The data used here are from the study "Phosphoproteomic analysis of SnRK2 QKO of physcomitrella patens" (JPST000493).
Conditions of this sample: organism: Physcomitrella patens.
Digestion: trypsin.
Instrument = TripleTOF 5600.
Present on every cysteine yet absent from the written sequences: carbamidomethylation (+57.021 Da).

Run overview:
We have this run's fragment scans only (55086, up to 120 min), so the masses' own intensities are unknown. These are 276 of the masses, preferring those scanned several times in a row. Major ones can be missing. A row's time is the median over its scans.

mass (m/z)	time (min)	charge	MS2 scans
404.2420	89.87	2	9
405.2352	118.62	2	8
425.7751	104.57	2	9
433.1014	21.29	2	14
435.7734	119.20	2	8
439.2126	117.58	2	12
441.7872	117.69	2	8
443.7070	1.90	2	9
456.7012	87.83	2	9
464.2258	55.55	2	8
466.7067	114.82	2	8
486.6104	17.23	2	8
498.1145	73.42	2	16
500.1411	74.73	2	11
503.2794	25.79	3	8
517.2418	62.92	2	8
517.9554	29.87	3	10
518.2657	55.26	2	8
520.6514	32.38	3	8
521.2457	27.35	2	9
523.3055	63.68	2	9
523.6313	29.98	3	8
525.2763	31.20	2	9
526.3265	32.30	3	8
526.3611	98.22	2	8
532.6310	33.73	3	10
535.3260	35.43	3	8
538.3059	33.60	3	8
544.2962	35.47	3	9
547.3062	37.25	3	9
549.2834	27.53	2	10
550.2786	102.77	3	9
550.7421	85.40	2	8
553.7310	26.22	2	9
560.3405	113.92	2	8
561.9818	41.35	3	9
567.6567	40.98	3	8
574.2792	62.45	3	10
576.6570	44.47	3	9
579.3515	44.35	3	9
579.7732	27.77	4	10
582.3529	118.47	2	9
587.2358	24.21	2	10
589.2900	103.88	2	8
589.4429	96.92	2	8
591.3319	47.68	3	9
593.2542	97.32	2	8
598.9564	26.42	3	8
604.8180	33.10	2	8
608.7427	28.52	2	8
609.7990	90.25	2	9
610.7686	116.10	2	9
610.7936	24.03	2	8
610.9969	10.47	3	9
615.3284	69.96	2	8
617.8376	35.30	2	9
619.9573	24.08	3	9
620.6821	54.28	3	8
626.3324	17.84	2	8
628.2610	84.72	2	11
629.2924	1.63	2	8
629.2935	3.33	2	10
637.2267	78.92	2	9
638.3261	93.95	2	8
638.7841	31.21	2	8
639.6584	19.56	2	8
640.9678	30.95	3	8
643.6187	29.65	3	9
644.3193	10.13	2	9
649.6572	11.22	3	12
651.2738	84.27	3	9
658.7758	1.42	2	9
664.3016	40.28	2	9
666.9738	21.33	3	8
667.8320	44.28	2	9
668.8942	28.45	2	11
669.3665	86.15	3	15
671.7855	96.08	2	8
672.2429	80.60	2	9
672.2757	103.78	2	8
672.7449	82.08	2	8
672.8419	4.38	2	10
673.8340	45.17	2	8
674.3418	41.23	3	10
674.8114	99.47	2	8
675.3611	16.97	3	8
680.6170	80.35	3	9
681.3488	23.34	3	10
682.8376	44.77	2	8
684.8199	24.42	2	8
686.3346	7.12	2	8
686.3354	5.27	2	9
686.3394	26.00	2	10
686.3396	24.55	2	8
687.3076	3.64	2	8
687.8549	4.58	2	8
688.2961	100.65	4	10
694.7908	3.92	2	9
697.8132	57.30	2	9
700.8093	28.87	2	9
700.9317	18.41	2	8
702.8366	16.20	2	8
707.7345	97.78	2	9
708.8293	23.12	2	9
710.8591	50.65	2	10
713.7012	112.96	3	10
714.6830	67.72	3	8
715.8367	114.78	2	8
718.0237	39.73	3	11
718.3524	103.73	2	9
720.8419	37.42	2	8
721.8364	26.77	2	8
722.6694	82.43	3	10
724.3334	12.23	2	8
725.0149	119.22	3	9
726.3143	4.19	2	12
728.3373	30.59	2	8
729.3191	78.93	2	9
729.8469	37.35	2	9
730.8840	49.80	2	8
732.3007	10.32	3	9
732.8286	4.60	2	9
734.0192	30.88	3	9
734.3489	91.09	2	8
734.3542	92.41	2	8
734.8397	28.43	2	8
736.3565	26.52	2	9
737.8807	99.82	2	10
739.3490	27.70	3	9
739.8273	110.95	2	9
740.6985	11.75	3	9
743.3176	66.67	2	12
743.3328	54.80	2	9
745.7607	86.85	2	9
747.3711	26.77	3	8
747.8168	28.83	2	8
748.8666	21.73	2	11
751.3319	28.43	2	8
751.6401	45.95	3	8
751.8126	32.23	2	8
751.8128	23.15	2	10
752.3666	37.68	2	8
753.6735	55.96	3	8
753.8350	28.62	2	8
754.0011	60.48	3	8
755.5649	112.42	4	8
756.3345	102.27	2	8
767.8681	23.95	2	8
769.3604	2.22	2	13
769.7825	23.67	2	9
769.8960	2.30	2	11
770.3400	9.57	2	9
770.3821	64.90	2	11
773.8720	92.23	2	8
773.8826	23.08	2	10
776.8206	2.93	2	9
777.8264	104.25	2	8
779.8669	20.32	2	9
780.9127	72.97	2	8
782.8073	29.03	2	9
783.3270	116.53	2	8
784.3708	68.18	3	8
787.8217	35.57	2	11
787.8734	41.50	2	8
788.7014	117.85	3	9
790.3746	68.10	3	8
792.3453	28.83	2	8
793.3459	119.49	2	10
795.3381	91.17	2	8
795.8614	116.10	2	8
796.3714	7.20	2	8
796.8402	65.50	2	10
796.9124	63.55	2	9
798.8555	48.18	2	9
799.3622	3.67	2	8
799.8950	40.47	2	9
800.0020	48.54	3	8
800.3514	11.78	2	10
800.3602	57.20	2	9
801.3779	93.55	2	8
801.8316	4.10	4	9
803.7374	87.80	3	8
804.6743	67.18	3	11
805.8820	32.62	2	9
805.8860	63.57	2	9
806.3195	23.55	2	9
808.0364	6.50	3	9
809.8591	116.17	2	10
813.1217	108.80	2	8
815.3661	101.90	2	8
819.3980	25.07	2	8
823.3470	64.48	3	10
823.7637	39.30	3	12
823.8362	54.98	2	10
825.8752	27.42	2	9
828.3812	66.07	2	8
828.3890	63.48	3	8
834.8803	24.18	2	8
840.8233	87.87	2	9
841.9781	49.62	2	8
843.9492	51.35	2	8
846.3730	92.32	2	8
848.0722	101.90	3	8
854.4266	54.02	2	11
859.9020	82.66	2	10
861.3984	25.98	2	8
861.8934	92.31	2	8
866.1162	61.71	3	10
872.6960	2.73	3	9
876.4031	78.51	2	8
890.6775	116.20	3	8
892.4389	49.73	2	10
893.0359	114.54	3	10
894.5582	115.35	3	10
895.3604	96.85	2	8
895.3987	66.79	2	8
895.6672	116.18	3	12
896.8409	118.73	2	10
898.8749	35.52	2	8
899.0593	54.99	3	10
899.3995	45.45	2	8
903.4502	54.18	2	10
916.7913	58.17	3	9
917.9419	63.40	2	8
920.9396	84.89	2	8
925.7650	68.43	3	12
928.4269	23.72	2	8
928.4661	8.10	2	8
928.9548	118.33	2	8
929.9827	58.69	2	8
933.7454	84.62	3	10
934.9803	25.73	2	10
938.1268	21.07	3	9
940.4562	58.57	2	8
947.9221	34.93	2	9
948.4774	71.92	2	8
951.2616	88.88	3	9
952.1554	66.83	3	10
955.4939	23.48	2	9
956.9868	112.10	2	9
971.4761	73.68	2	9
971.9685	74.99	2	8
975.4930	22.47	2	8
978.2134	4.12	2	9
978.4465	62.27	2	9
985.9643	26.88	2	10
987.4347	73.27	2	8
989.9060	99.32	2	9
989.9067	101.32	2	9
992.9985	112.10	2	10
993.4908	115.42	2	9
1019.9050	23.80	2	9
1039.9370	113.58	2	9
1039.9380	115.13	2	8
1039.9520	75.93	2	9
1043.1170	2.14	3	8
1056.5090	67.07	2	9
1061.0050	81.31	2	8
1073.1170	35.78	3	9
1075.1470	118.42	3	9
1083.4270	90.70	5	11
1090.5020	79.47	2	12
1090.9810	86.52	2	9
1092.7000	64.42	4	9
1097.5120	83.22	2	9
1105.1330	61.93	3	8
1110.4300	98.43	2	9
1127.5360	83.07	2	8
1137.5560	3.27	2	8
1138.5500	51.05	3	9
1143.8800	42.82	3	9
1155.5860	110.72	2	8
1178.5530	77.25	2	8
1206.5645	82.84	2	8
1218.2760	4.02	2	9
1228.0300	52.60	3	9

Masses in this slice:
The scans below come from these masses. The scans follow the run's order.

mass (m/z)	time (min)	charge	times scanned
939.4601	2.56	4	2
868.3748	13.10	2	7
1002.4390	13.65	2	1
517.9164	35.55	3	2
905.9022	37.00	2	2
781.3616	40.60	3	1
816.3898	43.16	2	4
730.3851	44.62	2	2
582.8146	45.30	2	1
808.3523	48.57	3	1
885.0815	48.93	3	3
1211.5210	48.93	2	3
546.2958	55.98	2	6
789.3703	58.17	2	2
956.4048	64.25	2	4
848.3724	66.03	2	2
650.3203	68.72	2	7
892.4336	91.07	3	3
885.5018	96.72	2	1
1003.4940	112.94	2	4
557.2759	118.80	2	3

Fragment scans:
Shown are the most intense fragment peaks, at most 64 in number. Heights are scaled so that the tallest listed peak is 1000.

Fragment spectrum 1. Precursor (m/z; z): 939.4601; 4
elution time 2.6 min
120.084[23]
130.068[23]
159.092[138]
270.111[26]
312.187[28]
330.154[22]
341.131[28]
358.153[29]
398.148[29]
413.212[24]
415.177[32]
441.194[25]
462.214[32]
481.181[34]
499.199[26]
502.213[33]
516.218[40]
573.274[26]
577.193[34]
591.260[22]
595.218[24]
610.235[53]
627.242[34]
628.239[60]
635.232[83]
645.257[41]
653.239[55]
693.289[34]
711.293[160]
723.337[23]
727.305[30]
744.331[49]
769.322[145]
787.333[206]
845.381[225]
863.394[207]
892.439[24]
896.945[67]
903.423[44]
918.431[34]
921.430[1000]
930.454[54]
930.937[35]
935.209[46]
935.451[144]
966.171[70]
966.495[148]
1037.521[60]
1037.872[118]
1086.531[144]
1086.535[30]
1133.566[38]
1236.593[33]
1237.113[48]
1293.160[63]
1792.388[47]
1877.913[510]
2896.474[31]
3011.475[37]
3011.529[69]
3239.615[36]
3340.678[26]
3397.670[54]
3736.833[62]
Marked peaks:
mz,ion
462.214,y4
591.260,y5
918.431,y8
1086.531,y10
1236.593,y22 2+
1293.160,y23 2+
2896.474,y26
966.171,y26 3+
3011.475,y27
1037.521,y28 3+
3239.615,y29
3340.678,y30
3397.670,y31
1792.388,y32 2+
358.153,b3
415.177,b4
516.218,b5
645.257,b6
744.331,b7
130.068,y2-NH3 2+
341.131,b3-NH3
398.148,b4-NH3
499.199,b5-NH3
627.242,b6-H2O
628.239,b6-NH3
727.305,b7-NH3
1133.566,b21-NH3 2+
330.154,a3
935.209,prec-NH3 4+
1877.913,prec 2+
502.213,int(KDEE)
159.092,imm. W
Putative IDs:
* GNWGTEVDPTLIQETVEVAKDEEKPAVEVEGEEK (90%)

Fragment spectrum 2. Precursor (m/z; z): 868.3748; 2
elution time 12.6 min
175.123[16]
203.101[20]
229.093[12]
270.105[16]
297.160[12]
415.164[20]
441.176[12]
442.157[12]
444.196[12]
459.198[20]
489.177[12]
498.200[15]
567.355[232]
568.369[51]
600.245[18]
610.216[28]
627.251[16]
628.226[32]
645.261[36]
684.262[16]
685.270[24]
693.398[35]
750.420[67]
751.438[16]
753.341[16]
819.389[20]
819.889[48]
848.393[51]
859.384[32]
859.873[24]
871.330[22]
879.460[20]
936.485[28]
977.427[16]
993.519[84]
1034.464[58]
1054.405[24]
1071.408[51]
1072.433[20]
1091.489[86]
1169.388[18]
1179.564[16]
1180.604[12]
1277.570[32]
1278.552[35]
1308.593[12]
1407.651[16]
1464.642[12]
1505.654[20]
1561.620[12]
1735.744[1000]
Marked peaks:
mz,ion
567.355,y5
848.393,y8
977.427,y9
1034.464,y10
1091.489,y11
1277.570,y12
1505.654,y15
753.341,y15 2+
645.261,b6
1169.388,b12
1561.620,b16
693.398,y7-H3PO4
750.420,y8-H3PO4
879.460,y9-H3PO4
936.485,y10-H3PO4
993.519,y11-H3PO4
1407.651,y15-H3PO4
270.105,b3-H2O
441.176,b5-H2O
442.157,b5-NH3
627.251,b6-H2O
628.226,b6-NH3
684.262,b7-H2O
685.270,b7-NH3
871.330,b9-NH3
1071.408,b12-H3PO4
203.101,a2
819.389,prec-H3PO4 2+
859.384,prec-H2O 2+
859.873,prec-NH3 2+
1735.744,prec
229.093,int(GGN)
Putative IDs:
* TEGGNWGGEGGS(+79.97)PPVVR (99%)

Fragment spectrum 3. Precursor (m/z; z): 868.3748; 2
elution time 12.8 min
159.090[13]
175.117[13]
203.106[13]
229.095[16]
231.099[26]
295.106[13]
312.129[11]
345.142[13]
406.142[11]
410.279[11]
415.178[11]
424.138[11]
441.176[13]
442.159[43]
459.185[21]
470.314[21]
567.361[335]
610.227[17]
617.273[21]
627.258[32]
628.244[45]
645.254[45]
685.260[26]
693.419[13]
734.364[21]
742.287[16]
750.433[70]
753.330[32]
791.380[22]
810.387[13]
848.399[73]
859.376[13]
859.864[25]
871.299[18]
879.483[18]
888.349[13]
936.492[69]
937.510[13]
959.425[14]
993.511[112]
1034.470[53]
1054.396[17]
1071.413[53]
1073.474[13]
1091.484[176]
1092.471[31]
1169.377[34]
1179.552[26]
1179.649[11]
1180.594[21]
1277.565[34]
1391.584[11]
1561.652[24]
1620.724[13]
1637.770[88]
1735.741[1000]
Same precursor as scan 2 and at about the same time. Recurring here: that scan's b12, b16, y5, y8, y10, y11, y12 and y15 2+.
Marked peaks:
mz,ion
175.117,y1
470.314,y4
567.361,y5
734.364,y6
791.380,y7
848.399,y8
1034.470,y10
1091.484,y11
1277.565,y12
1391.584,y13
753.330,y15 2+
231.099,b2
345.142,b4
459.185,b5
645.254,b6
888.349,b9
1169.377,b12
1561.652,b16
750.433,y8-H3PO4
879.483,y9-H3PO4
959.425,y9-H2O
936.492,y10-H3PO4
993.511,y11-H3PO4
1073.474,y11-H2O
441.176,b5-H2O
442.159,b5-NH3
627.258,b6-H2O
628.244,b6-NH3
685.260,b7-NH3
742.287,b8-NH3
1071.413,b12-H3PO4
203.106,a2
859.376,prec-H2O 2+
859.864,prec-NH3 2+
1735.741,prec
229.095,int(GGN)
159.090,imm. W
Putative IDs:
* TEGGNWGGEGGS(+79.97)PPVVR (99%)

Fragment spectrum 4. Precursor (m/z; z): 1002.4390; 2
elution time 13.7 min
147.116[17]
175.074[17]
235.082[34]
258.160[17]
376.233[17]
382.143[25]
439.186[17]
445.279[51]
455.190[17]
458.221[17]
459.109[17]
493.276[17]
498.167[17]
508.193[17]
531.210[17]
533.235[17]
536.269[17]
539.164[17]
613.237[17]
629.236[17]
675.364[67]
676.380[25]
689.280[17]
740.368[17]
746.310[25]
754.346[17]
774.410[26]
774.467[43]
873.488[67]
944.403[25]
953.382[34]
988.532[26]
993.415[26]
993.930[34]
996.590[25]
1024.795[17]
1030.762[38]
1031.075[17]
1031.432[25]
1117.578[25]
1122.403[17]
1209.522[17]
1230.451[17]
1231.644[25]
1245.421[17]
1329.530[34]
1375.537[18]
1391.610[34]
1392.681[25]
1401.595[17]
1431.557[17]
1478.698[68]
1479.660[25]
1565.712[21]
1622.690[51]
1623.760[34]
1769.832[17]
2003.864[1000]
Marked peaks:
mz,ion
445.279,y4
675.364,y6
873.488,y8
988.532,y9
1117.578,y10
1478.698,y13
1565.712,y14
1769.832,y16
382.143,b3
613.237,b6
1230.451,b11
1329.530,b12
508.193,b5-H2O
993.415,prec-H2O 2+
993.930,prec-NH3 2+
2003.864,prec
Putative IDs:
* SM(+15.99)FGSSCNEDVVTEQVAK (99%)

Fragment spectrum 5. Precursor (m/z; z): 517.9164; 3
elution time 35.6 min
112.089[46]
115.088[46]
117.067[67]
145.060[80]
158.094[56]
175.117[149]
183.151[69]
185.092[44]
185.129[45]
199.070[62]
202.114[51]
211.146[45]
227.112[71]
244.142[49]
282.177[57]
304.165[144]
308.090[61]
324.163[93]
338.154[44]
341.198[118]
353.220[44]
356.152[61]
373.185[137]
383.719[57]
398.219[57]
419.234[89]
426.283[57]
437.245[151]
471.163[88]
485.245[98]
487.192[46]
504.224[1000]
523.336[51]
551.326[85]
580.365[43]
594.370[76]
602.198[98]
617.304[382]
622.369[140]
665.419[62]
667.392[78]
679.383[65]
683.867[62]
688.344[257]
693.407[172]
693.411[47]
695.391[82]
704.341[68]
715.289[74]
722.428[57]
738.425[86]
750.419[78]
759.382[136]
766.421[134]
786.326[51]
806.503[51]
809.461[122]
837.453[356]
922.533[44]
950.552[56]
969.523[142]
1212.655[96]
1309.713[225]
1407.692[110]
Marked peaks:
mz,ion
175.117,y1
304.165,y2
471.163,y3
602.198,y4
715.289,y5
786.326,y6
1407.692,y12
704.341,y12 2+
145.060,b2
485.245,b5
695.391,b7
766.421,b8
383.719,b8 2+
837.453,b9
419.234,b9 2+
950.552,b10
158.094,y1-NH3
373.185,y3-H3PO4
504.224,y4-H3PO4
617.304,y5-H3PO4
688.344,y6-H3PO4
759.382,y7-H3PO4
969.523,y9-H3PO4
1212.655,y11-H3PO4
1309.713,y12-H3PO4
683.867,y13-H3PO4 2+
117.067,a2
667.392,a7
738.425,a8
183.151,int(PL-CO)
185.092,int(PS)
185.129,int(LA)
211.146,int(PL)
244.142,int(SR)
353.220,int(PLAA)
398.219,int(GPSR)
622.369,int(PSRPLA)
112.089,imm. R-NH3
Putative IDs:
* SGPSRPLAAIMS(+79.97)ER (99%)

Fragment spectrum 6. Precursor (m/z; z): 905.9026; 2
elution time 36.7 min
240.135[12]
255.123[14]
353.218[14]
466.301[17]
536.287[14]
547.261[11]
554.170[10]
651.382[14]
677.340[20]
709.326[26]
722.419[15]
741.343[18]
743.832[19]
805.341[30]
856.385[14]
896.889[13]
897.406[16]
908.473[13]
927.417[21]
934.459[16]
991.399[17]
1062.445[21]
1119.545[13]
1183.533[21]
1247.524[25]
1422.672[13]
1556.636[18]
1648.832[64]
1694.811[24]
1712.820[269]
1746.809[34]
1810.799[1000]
Marked peaks:
mz,ion
805.341,y7
991.399,y9
1062.445,y10
1247.524,y12
709.326,y14 2+
547.261,y5-CH4SO
741.343,y7-CH4SO
743.832,y15-H3PO4 2+
353.218,b4-H3PO4
466.301,b5-H3PO4
651.382,b7-H3PO4
722.419,b8-H3PO4
908.473,b10-H3PO4
1183.533,b12-NH3
896.889,prec-H2O 2+
1810.799,prec
Putative IDs:
* ILS(+79.97)GLGQAADGHM(+15.99)AM(+15.99)AR (90%)

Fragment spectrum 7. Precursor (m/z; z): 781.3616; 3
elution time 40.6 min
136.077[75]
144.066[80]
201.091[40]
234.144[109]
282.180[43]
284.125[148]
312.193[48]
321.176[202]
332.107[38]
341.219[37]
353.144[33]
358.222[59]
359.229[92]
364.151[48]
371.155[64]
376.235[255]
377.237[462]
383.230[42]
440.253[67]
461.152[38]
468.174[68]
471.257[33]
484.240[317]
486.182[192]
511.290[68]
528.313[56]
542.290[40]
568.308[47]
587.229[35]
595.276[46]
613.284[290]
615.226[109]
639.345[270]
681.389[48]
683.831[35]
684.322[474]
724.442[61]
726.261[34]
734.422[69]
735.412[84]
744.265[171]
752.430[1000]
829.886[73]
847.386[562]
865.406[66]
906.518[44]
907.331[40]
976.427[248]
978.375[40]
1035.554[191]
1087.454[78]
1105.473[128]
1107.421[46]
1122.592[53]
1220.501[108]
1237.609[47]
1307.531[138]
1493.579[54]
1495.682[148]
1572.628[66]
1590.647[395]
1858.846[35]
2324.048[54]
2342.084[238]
Marked peaks:
mz,ion
234.144,y2
321.176,y3
484.240,y4
613.284,y5
684.322,y6
847.386,y7
976.427,y8
1105.473,y9
1220.501,y10
1307.531,y11
1493.579,y13
1590.647,y14
282.180,b3
383.230,b4
511.290,b5
639.345,b6
752.430,b7
906.518,b9
1035.554,b10
1122.592,b11
1237.609,b12
1495.682,b14
1858.846,b17
595.276,y5-H2O
1087.454,y9-H2O
1572.628,y14-H2O
734.422,b7-H2O
735.412,b7-NH3
724.442,a7
2342.084,prec
284.125,int(PGE)
312.193,int(PIT)
332.107,int(ESD)
364.151,int(EYA)
371.155,int(PGES)
440.253,int(PITQ)
461.152,int(ESDE)
471.257,int(ITQQ)
486.182,int(PGESD)
568.308,int(PITQQ)
615.226,int(PGESDE)
136.077,imm. Y
Putative IDs:
* APITQQLPGESDEEYAEYSSK (99%)

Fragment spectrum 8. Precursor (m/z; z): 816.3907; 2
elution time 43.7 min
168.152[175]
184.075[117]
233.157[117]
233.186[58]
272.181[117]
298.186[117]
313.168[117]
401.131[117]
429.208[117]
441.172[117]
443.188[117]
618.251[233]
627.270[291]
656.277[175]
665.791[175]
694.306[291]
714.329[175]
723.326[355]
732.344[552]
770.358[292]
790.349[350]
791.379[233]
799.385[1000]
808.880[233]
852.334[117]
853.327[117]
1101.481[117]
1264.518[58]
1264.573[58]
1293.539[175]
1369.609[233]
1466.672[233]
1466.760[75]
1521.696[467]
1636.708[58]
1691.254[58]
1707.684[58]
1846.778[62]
Marked peaks: no assignments
Putative IDs: not identified

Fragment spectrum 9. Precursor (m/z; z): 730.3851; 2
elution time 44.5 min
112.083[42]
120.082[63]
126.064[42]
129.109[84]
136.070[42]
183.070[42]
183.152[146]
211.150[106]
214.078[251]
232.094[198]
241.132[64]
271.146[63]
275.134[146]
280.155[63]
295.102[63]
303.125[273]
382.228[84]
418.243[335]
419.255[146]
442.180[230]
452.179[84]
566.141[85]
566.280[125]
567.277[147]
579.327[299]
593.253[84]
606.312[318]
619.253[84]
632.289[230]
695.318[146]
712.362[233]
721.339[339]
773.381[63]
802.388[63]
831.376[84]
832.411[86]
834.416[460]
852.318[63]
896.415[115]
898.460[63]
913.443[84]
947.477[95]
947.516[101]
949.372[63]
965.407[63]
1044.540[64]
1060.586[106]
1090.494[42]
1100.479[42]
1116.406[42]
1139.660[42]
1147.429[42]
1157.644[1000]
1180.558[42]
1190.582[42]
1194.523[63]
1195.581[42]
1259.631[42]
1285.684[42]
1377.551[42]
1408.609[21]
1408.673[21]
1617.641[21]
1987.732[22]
Marked peaks:
mz,ion
606.312,y6
721.339,y7
834.416,y8
947.516,y9
1060.586,y10
1157.644,y11
579.327,y11 2+
1285.684,y13
232.094,b3
303.125,b4
275.134,a4
Putative IDs:
* SSGAPLILDGDSSLK (99%)

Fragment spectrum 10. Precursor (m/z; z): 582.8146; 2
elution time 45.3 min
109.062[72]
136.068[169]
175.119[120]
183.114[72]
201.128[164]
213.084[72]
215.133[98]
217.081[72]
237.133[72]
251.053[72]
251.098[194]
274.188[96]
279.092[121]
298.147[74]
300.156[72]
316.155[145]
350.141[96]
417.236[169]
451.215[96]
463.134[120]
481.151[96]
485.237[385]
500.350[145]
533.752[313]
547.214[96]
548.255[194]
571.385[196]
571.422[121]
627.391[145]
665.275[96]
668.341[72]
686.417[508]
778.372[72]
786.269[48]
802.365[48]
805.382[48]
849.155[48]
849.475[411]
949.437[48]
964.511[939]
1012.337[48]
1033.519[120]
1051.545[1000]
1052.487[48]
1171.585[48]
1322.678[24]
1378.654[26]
Marked peaks:
mz,ion
175.119,y1
274.188,y2
500.350,y4
571.385,y5
686.417,y6
849.475,y7
964.511,y8
1051.545,y9
316.155,b3
665.275,b6
778.372,b7
1033.519,y9-H2O
183.114,b2-H2O
300.156,int(DAL)
Putative IDs:
* ISDYDALIVR (99%)

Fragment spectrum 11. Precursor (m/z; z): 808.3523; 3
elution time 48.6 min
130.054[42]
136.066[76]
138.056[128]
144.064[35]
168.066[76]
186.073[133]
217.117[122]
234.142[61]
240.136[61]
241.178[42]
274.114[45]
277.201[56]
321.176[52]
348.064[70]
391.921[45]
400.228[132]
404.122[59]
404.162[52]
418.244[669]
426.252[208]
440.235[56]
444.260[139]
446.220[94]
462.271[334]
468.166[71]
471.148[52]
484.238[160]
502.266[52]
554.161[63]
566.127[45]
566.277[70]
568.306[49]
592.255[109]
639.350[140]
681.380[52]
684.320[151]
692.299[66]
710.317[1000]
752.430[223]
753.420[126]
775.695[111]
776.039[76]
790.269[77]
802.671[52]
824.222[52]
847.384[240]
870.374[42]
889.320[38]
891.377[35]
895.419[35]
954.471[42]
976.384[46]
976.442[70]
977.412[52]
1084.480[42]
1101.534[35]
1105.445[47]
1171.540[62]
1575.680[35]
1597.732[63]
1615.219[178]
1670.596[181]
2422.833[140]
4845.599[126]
Marked peaks:
mz,ion
234.142,y2
321.176,y3
484.238,y4
684.320,y6
847.384,y7
976.442,y8
1670.596,y14
639.350,b6
752.430,b7
1575.680,b14
217.117,y2-NH3
568.306,int(PITQQ)
Putative IDs:
* APITQQLPGES(+79.97)DEEYAEYSSK picked at isotope +1 (90%)

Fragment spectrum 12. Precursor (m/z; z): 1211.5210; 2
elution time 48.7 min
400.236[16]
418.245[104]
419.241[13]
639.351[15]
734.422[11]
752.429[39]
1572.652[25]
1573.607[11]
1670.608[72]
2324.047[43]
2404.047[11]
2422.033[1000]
Marked peaks:
mz,ion
1670.608,y14
639.351,b6
752.429,b7
1572.652,y14-H3PO4
734.422,b7-H2O
2422.033,prec
Putative IDs:
* APITQQLPGESDEEYAEYSS(+79.97)K (20%)
* APITQQLPGESDEEYAEYS(+79.97)SK (20%)
* APITQQLPGES(+79.97)DEEYAEYSSK (15%)

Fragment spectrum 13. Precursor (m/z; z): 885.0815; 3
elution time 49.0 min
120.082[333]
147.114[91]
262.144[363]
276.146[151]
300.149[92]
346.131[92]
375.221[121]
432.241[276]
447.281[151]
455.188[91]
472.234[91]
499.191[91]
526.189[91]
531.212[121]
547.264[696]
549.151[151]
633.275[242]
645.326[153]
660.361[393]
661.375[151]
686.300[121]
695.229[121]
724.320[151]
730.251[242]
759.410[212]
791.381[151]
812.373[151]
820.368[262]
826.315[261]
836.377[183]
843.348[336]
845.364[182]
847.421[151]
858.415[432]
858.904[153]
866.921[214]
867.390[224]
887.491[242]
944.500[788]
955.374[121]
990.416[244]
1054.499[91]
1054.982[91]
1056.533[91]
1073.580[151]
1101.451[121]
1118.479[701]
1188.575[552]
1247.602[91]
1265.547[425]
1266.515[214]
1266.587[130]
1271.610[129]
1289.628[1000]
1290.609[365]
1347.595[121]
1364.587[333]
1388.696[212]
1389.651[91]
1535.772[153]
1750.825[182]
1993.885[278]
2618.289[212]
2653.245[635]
Marked peaks:
mz,ion
147.114,y1
262.144,y2
375.221,y3
432.241,y4
547.264,y5
660.361,y6
759.410,y7
887.491,y8
944.500,y9
1188.575,y11
1289.628,y12
645.326,y12 2+
1388.696,y13
1535.772,y14
730.251,b7
843.348,b8
990.416,b9
1118.479,b10
1265.547,b11
1364.587,b12
1993.885,b18
1056.533,y10-NH3
1271.610,y12-H2O
826.315,b8-NH3
1101.451,b10-NH3
1347.595,b12-NH3
2653.245,prec
120.082,imm. F
Putative IDs:
* NGQDGEELFQFVTDEGQVIDGLDK (99%)

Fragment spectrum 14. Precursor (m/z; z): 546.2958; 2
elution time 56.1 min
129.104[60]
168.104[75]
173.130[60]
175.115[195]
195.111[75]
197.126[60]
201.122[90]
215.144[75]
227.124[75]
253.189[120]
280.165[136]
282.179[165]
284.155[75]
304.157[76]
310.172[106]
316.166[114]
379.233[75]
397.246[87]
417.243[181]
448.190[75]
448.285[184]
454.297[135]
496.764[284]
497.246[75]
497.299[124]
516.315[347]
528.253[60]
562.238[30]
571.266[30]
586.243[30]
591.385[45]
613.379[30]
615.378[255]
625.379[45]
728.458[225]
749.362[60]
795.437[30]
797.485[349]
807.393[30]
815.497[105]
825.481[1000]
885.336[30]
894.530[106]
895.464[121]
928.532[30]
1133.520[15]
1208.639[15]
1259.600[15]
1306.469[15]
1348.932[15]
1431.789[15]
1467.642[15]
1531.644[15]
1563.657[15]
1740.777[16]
Marked peaks:
mz,ion
175.115,y1
304.157,y2
417.243,y3
516.315,y4
615.378,y5
728.458,y6
895.464,y7
496.764,y8 2+
197.126,b2
797.485,y7-H3PO4
894.530,y8-H3PO4
379.233,b4-H3PO4
497.299,prec-H3PO4 2+
Putative IDs:
* VPS(+79.97)IVVLER (99%)

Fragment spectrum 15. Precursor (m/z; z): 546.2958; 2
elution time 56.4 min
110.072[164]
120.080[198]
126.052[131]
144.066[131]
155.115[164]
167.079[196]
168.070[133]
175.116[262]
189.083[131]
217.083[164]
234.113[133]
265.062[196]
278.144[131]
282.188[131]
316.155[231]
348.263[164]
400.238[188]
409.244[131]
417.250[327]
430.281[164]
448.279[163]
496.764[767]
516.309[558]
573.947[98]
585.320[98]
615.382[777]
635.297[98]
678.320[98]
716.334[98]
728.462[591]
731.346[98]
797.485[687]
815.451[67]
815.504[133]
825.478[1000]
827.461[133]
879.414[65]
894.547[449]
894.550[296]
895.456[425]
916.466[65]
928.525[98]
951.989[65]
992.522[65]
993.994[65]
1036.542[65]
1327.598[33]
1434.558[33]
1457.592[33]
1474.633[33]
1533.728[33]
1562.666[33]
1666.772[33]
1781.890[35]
The same precursor as scan 14 and at about the same time. The peaks in common include that scan's y1, y3, y4, y5, y6, y7 and y8 2+.
Marked peaks:
mz,ion
175.116,y1
417.250,y3
516.309,y4
615.382,y5
728.462,y6
895.456,y7
992.522,y8
496.764,y8 2+
797.485,y7-H3PO4
894.547,y8-H3PO4
Putative IDs:
* VPS(+79.97)IVVLER (99%)

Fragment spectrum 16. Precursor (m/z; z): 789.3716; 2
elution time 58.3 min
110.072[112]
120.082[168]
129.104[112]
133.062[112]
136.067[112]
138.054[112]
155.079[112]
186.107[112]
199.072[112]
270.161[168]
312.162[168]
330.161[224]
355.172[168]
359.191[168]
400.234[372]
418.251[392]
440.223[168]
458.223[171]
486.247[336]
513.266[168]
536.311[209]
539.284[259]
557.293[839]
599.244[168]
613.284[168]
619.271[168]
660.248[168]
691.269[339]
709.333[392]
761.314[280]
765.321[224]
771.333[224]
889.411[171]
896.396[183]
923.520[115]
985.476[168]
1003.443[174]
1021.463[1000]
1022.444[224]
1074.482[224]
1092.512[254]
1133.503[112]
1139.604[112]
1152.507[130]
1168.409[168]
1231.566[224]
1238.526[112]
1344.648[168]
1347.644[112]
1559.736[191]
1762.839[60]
Marked peaks:
mz,ion
133.062,y1
1021.463,y9
1092.512,y10
486.247,b5
557.293,b6
1231.566,b12
1344.648,b13
330.161,y3-NH3
1003.443,y9-H2O
1074.482,y10-H2O
539.284,b6-H2O
Putative IDs:
* VSADIAPGT(+79.97)PEILTN (85%)

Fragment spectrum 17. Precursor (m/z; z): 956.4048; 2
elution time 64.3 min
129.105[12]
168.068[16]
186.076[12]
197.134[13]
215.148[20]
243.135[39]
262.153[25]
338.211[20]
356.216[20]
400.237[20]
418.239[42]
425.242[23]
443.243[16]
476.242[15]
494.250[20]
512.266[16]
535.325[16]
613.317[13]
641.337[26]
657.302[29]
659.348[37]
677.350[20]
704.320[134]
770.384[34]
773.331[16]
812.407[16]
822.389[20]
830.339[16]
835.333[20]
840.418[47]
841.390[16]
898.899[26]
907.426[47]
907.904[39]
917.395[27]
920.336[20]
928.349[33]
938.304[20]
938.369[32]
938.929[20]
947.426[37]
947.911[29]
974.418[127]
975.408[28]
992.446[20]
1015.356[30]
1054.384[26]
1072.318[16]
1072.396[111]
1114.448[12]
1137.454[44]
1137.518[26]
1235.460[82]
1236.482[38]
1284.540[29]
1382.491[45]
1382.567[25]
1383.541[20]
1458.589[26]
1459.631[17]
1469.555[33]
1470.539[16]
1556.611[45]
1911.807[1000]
Marked peaks:
mz,ion
262.153,y2
704.320,y6
928.349,y8
1015.356,y9
1072.396,y10
1235.460,y11
1469.555,y13
1556.611,y14
835.333,y15 2+
243.135,b2
356.216,b3
443.243,b4
677.350,b6
840.418,b7
773.331,y7-H3PO4
917.395,y9-H3PO4
974.418,y10-H3PO4
1054.384,y10-H2O
1284.540,y12-H3PO4
1458.589,y14-H3PO4
338.211,b3-H2O
425.242,b4-H2O
512.266,b5-H2O
659.348,b6-H2O
822.389,b7-H2O
907.426,prec-H3PO4 2+
1911.807,prec
Putative IDs:
* ELLSSFYGSGS(+79.97)PESESR (98%)

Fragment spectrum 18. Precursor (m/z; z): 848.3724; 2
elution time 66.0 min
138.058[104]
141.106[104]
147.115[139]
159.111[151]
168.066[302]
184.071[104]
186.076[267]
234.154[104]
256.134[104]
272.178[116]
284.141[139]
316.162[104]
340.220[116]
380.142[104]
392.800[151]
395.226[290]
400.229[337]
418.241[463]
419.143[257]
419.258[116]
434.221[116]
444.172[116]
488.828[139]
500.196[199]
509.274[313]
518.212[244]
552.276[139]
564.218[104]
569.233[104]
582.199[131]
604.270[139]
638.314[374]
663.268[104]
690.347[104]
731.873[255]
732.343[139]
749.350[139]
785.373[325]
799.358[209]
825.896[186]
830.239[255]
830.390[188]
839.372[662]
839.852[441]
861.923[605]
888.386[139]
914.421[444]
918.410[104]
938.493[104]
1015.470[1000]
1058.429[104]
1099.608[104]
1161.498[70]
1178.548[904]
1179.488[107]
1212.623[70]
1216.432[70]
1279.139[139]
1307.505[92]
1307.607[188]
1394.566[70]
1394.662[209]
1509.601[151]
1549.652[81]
Marked peaks:
mz,ion
147.115,y1
395.226,y3
509.274,y4
638.314,y5
785.373,y6
914.421,y7
1015.470,y8
1178.548,y9
518.212,b5
1058.429,b9
1549.652,b13
1161.498,y9-NH3
500.196,b5-H2O
663.268,b6-H2O
159.111,a2
839.372,prec-H2O 2+
839.852,prec-NH3 2+
380.142,int(SEY)
419.143,int(SDSE)
Putative IDs:
* VSDSEYTEFENFTK (99%)

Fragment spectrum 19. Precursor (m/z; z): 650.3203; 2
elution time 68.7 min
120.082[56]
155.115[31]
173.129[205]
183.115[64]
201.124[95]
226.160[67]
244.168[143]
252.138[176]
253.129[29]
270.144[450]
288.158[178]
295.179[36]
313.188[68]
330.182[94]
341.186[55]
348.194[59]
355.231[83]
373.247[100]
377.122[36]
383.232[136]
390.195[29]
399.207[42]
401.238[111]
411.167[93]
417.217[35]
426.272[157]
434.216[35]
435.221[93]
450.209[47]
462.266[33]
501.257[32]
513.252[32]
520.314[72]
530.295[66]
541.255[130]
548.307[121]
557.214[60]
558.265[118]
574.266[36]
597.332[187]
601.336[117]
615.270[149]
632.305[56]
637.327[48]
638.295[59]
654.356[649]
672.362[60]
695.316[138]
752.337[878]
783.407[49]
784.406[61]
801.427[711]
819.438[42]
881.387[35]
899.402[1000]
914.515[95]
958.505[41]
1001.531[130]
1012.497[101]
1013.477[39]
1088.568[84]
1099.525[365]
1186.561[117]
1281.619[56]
Marked peaks:
mz,ion
244.168,y2
411.167,y3
638.295,y5
695.316,y6
752.337,y7
899.402,y8
450.209,y8 2+
1012.497,y9
1099.525,y10
1186.561,y11
201.124,b2
288.158,b3
401.238,b4
548.307,b5
313.188,y3-H3PO4
426.272,y4-H3PO4
597.332,y6-H3PO4
654.356,y7-H3PO4
801.427,y8-H3PO4
881.387,y8-H2O
914.515,y9-H3PO4
541.255,y10-H2O 2+
1088.568,y11-H3PO4
183.115,b2-H2O
270.144,b3-H2O
383.232,b4-H2O
530.295,b5-H2O
958.505,b10-H3PO4
173.129,a2
373.247,a4
520.314,a5
601.336,prec-H3PO4 2+
330.182,int(SLF-H2O)
348.194,int(SLF)
120.082,imm. F
Putative IDs:
* LSSLFGGNLS(+79.97)PK (99%)

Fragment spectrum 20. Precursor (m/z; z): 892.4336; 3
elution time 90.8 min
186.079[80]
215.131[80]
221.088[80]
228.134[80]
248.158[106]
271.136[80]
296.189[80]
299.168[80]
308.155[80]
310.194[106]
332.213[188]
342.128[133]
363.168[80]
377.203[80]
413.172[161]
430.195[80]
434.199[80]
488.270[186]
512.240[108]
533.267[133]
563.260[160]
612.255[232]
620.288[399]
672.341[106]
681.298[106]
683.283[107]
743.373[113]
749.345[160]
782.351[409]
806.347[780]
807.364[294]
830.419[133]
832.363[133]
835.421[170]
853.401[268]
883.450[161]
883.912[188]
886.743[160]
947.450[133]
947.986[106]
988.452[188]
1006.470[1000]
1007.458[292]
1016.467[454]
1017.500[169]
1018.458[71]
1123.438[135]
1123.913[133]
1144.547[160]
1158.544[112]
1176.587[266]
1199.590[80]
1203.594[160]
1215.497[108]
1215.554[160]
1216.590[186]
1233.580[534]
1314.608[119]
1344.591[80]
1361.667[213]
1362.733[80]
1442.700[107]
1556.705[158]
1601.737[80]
Marked peaks:
mz,ion
248.158,y2
377.203,y3
563.260,y5
620.288,y6
749.345,y7
806.347,y8
1006.470,y10
1176.587,y12
1233.580,y13
1361.667,y14
830.419,y18 2+
947.450,y20 2+
271.136,b3
612.255,b6
853.401,b9
1016.467,b10
1144.547,b12
1215.554,b13
1314.608,b14
1442.700,b15
1556.705,b17
988.452,y10-H2O
1158.544,y12-H2O
1216.590,y13-NH3
886.743,prec-NH3 3+
228.134,int(VQ)
299.168,int(AVQ)
342.128,int(PDE)
Putative IDs:
* GVNPDEAVAYGAAVQGGILSGEGGEETK (99%)

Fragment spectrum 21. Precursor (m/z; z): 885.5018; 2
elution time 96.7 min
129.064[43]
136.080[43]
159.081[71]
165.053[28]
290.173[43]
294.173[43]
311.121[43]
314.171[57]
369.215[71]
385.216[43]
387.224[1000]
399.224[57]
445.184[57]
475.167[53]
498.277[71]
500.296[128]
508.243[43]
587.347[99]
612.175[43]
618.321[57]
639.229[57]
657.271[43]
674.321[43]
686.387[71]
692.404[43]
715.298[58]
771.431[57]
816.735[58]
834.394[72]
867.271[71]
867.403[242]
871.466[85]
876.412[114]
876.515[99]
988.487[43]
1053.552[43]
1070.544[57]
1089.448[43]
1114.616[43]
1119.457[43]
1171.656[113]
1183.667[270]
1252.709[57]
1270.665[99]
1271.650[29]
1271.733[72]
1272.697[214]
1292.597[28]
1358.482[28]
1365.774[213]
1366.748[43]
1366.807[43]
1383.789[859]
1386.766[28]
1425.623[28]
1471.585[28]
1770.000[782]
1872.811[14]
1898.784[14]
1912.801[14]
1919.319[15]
Marked peaks:
mz,ion
290.173,y3
387.224,y4
587.347,y6
1171.656,y12
1272.697,y13
314.171,b3
871.466,b9
1183.667,b12
1383.789,b14
692.404,b14 2+
369.215,y4-H2O
1053.552,b11-NH3
1252.709,b13-H2O
1365.774,b14-H2O
1366.748,b14-NH3
876.515,prec-H2O 2+
1770.000,prec
399.224,int(DVAL)
Putative IDs:
* VDVALTGSQKALSLPTGL (90%)

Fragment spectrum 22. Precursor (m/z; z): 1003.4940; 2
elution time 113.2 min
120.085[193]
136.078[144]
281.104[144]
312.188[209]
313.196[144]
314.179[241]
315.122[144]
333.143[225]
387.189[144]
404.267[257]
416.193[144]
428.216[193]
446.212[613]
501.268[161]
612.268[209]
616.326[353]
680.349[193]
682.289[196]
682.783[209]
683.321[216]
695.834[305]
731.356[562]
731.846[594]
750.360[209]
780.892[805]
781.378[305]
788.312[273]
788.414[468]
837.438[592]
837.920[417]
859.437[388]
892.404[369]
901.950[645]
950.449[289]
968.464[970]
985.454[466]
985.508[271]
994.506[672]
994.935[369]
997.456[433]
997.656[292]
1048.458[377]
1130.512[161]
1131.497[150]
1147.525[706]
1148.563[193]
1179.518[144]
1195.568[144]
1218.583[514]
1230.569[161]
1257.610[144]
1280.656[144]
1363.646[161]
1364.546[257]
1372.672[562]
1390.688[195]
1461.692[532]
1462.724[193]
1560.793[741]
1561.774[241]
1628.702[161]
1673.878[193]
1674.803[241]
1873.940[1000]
Marked peaks:
mz,ion
333.143,y3
616.326,y6
788.414,y8
859.437,y9
1048.458,b11
1147.525,b12
1218.583,b13
1461.692,b16
1560.793,b17
1673.878,b18
1873.940,b20
428.216,y4-H2O
1130.512,b12-NH3
1372.672,b15-H2O
994.506,prec-H2O 2+
Putative IDs:
* TASEGGFVNNAVATAAVLEAN (85%)

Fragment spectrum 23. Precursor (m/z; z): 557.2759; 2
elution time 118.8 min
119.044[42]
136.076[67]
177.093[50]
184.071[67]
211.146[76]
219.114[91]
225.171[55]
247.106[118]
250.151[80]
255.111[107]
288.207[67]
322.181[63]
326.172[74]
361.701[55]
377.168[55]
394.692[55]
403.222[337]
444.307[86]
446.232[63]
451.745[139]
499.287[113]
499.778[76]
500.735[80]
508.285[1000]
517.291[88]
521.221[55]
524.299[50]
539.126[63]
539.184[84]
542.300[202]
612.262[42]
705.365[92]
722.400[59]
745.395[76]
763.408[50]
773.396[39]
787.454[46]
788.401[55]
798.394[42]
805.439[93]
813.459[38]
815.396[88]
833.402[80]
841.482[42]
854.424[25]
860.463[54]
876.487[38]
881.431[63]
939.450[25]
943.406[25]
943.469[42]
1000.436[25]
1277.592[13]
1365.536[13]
Marked peaks:
mz,ion
288.207,y2
444.307,y3
722.400,y5
361.701,y5 2+
500.735,y7 2+
211.146,b2
939.450,b7
542.300,y4-NH3
705.365,y5-NH3
805.439,y6-H3PO4
403.222,y6-H3PO4 2+
451.745,y7-H3PO4 2+
508.285,prec-H3PO4 2+
136.076,imm. Y
Putative IDs:
* LPT(+79.97)YDRLR (90%)

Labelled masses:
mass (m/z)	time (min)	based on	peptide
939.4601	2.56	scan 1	GNWGTEVDPTLIQETVEVAKDEEKPAVEVEGEEK
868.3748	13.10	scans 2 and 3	TEGGNWGGEGGS(+79.97)PPVVR
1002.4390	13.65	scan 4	SM(+15.99)FGSSCNEDVVTEQVAK
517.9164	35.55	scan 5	SGPSRPLAAIMS(+79.97)ER
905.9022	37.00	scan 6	ILS(+79.97)GLGQAADGHM(+15.99)AM(+15.99)AR
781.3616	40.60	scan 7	APITQQLPGESDEEYAEYSSK
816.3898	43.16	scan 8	unassigned
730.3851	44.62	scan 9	SSGAPLILDGDSSLK
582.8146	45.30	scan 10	ISDYDALIVR
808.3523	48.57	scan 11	APITQQLPGES(+79.97)DEEYAEYSSK picked at isotope +1
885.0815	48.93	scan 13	NGQDGEELFQFVTDEGQVIDGLDK
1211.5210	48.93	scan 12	APITQQLPGESDEEYAEYSS(+79.97)K (only a guess)
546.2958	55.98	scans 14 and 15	VPS(+79.97)IVVLER
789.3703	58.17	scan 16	VSADIAPGT(+79.97)PEILTN
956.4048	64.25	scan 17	ELLSSFYGSGS(+79.97)PESESR
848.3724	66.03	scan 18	VSDSEYTEFENFTK
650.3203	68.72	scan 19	LSSLFGGNLS(+79.97)PK
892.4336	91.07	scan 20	GVNPDEAVAYGAAVQGGILSGEGGEETK
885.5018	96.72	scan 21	VDVALTGSQKALSLPTGL
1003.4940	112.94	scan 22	TASEGGFVNNAVATAAVLEAN
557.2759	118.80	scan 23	LPT(+79.97)YDRLR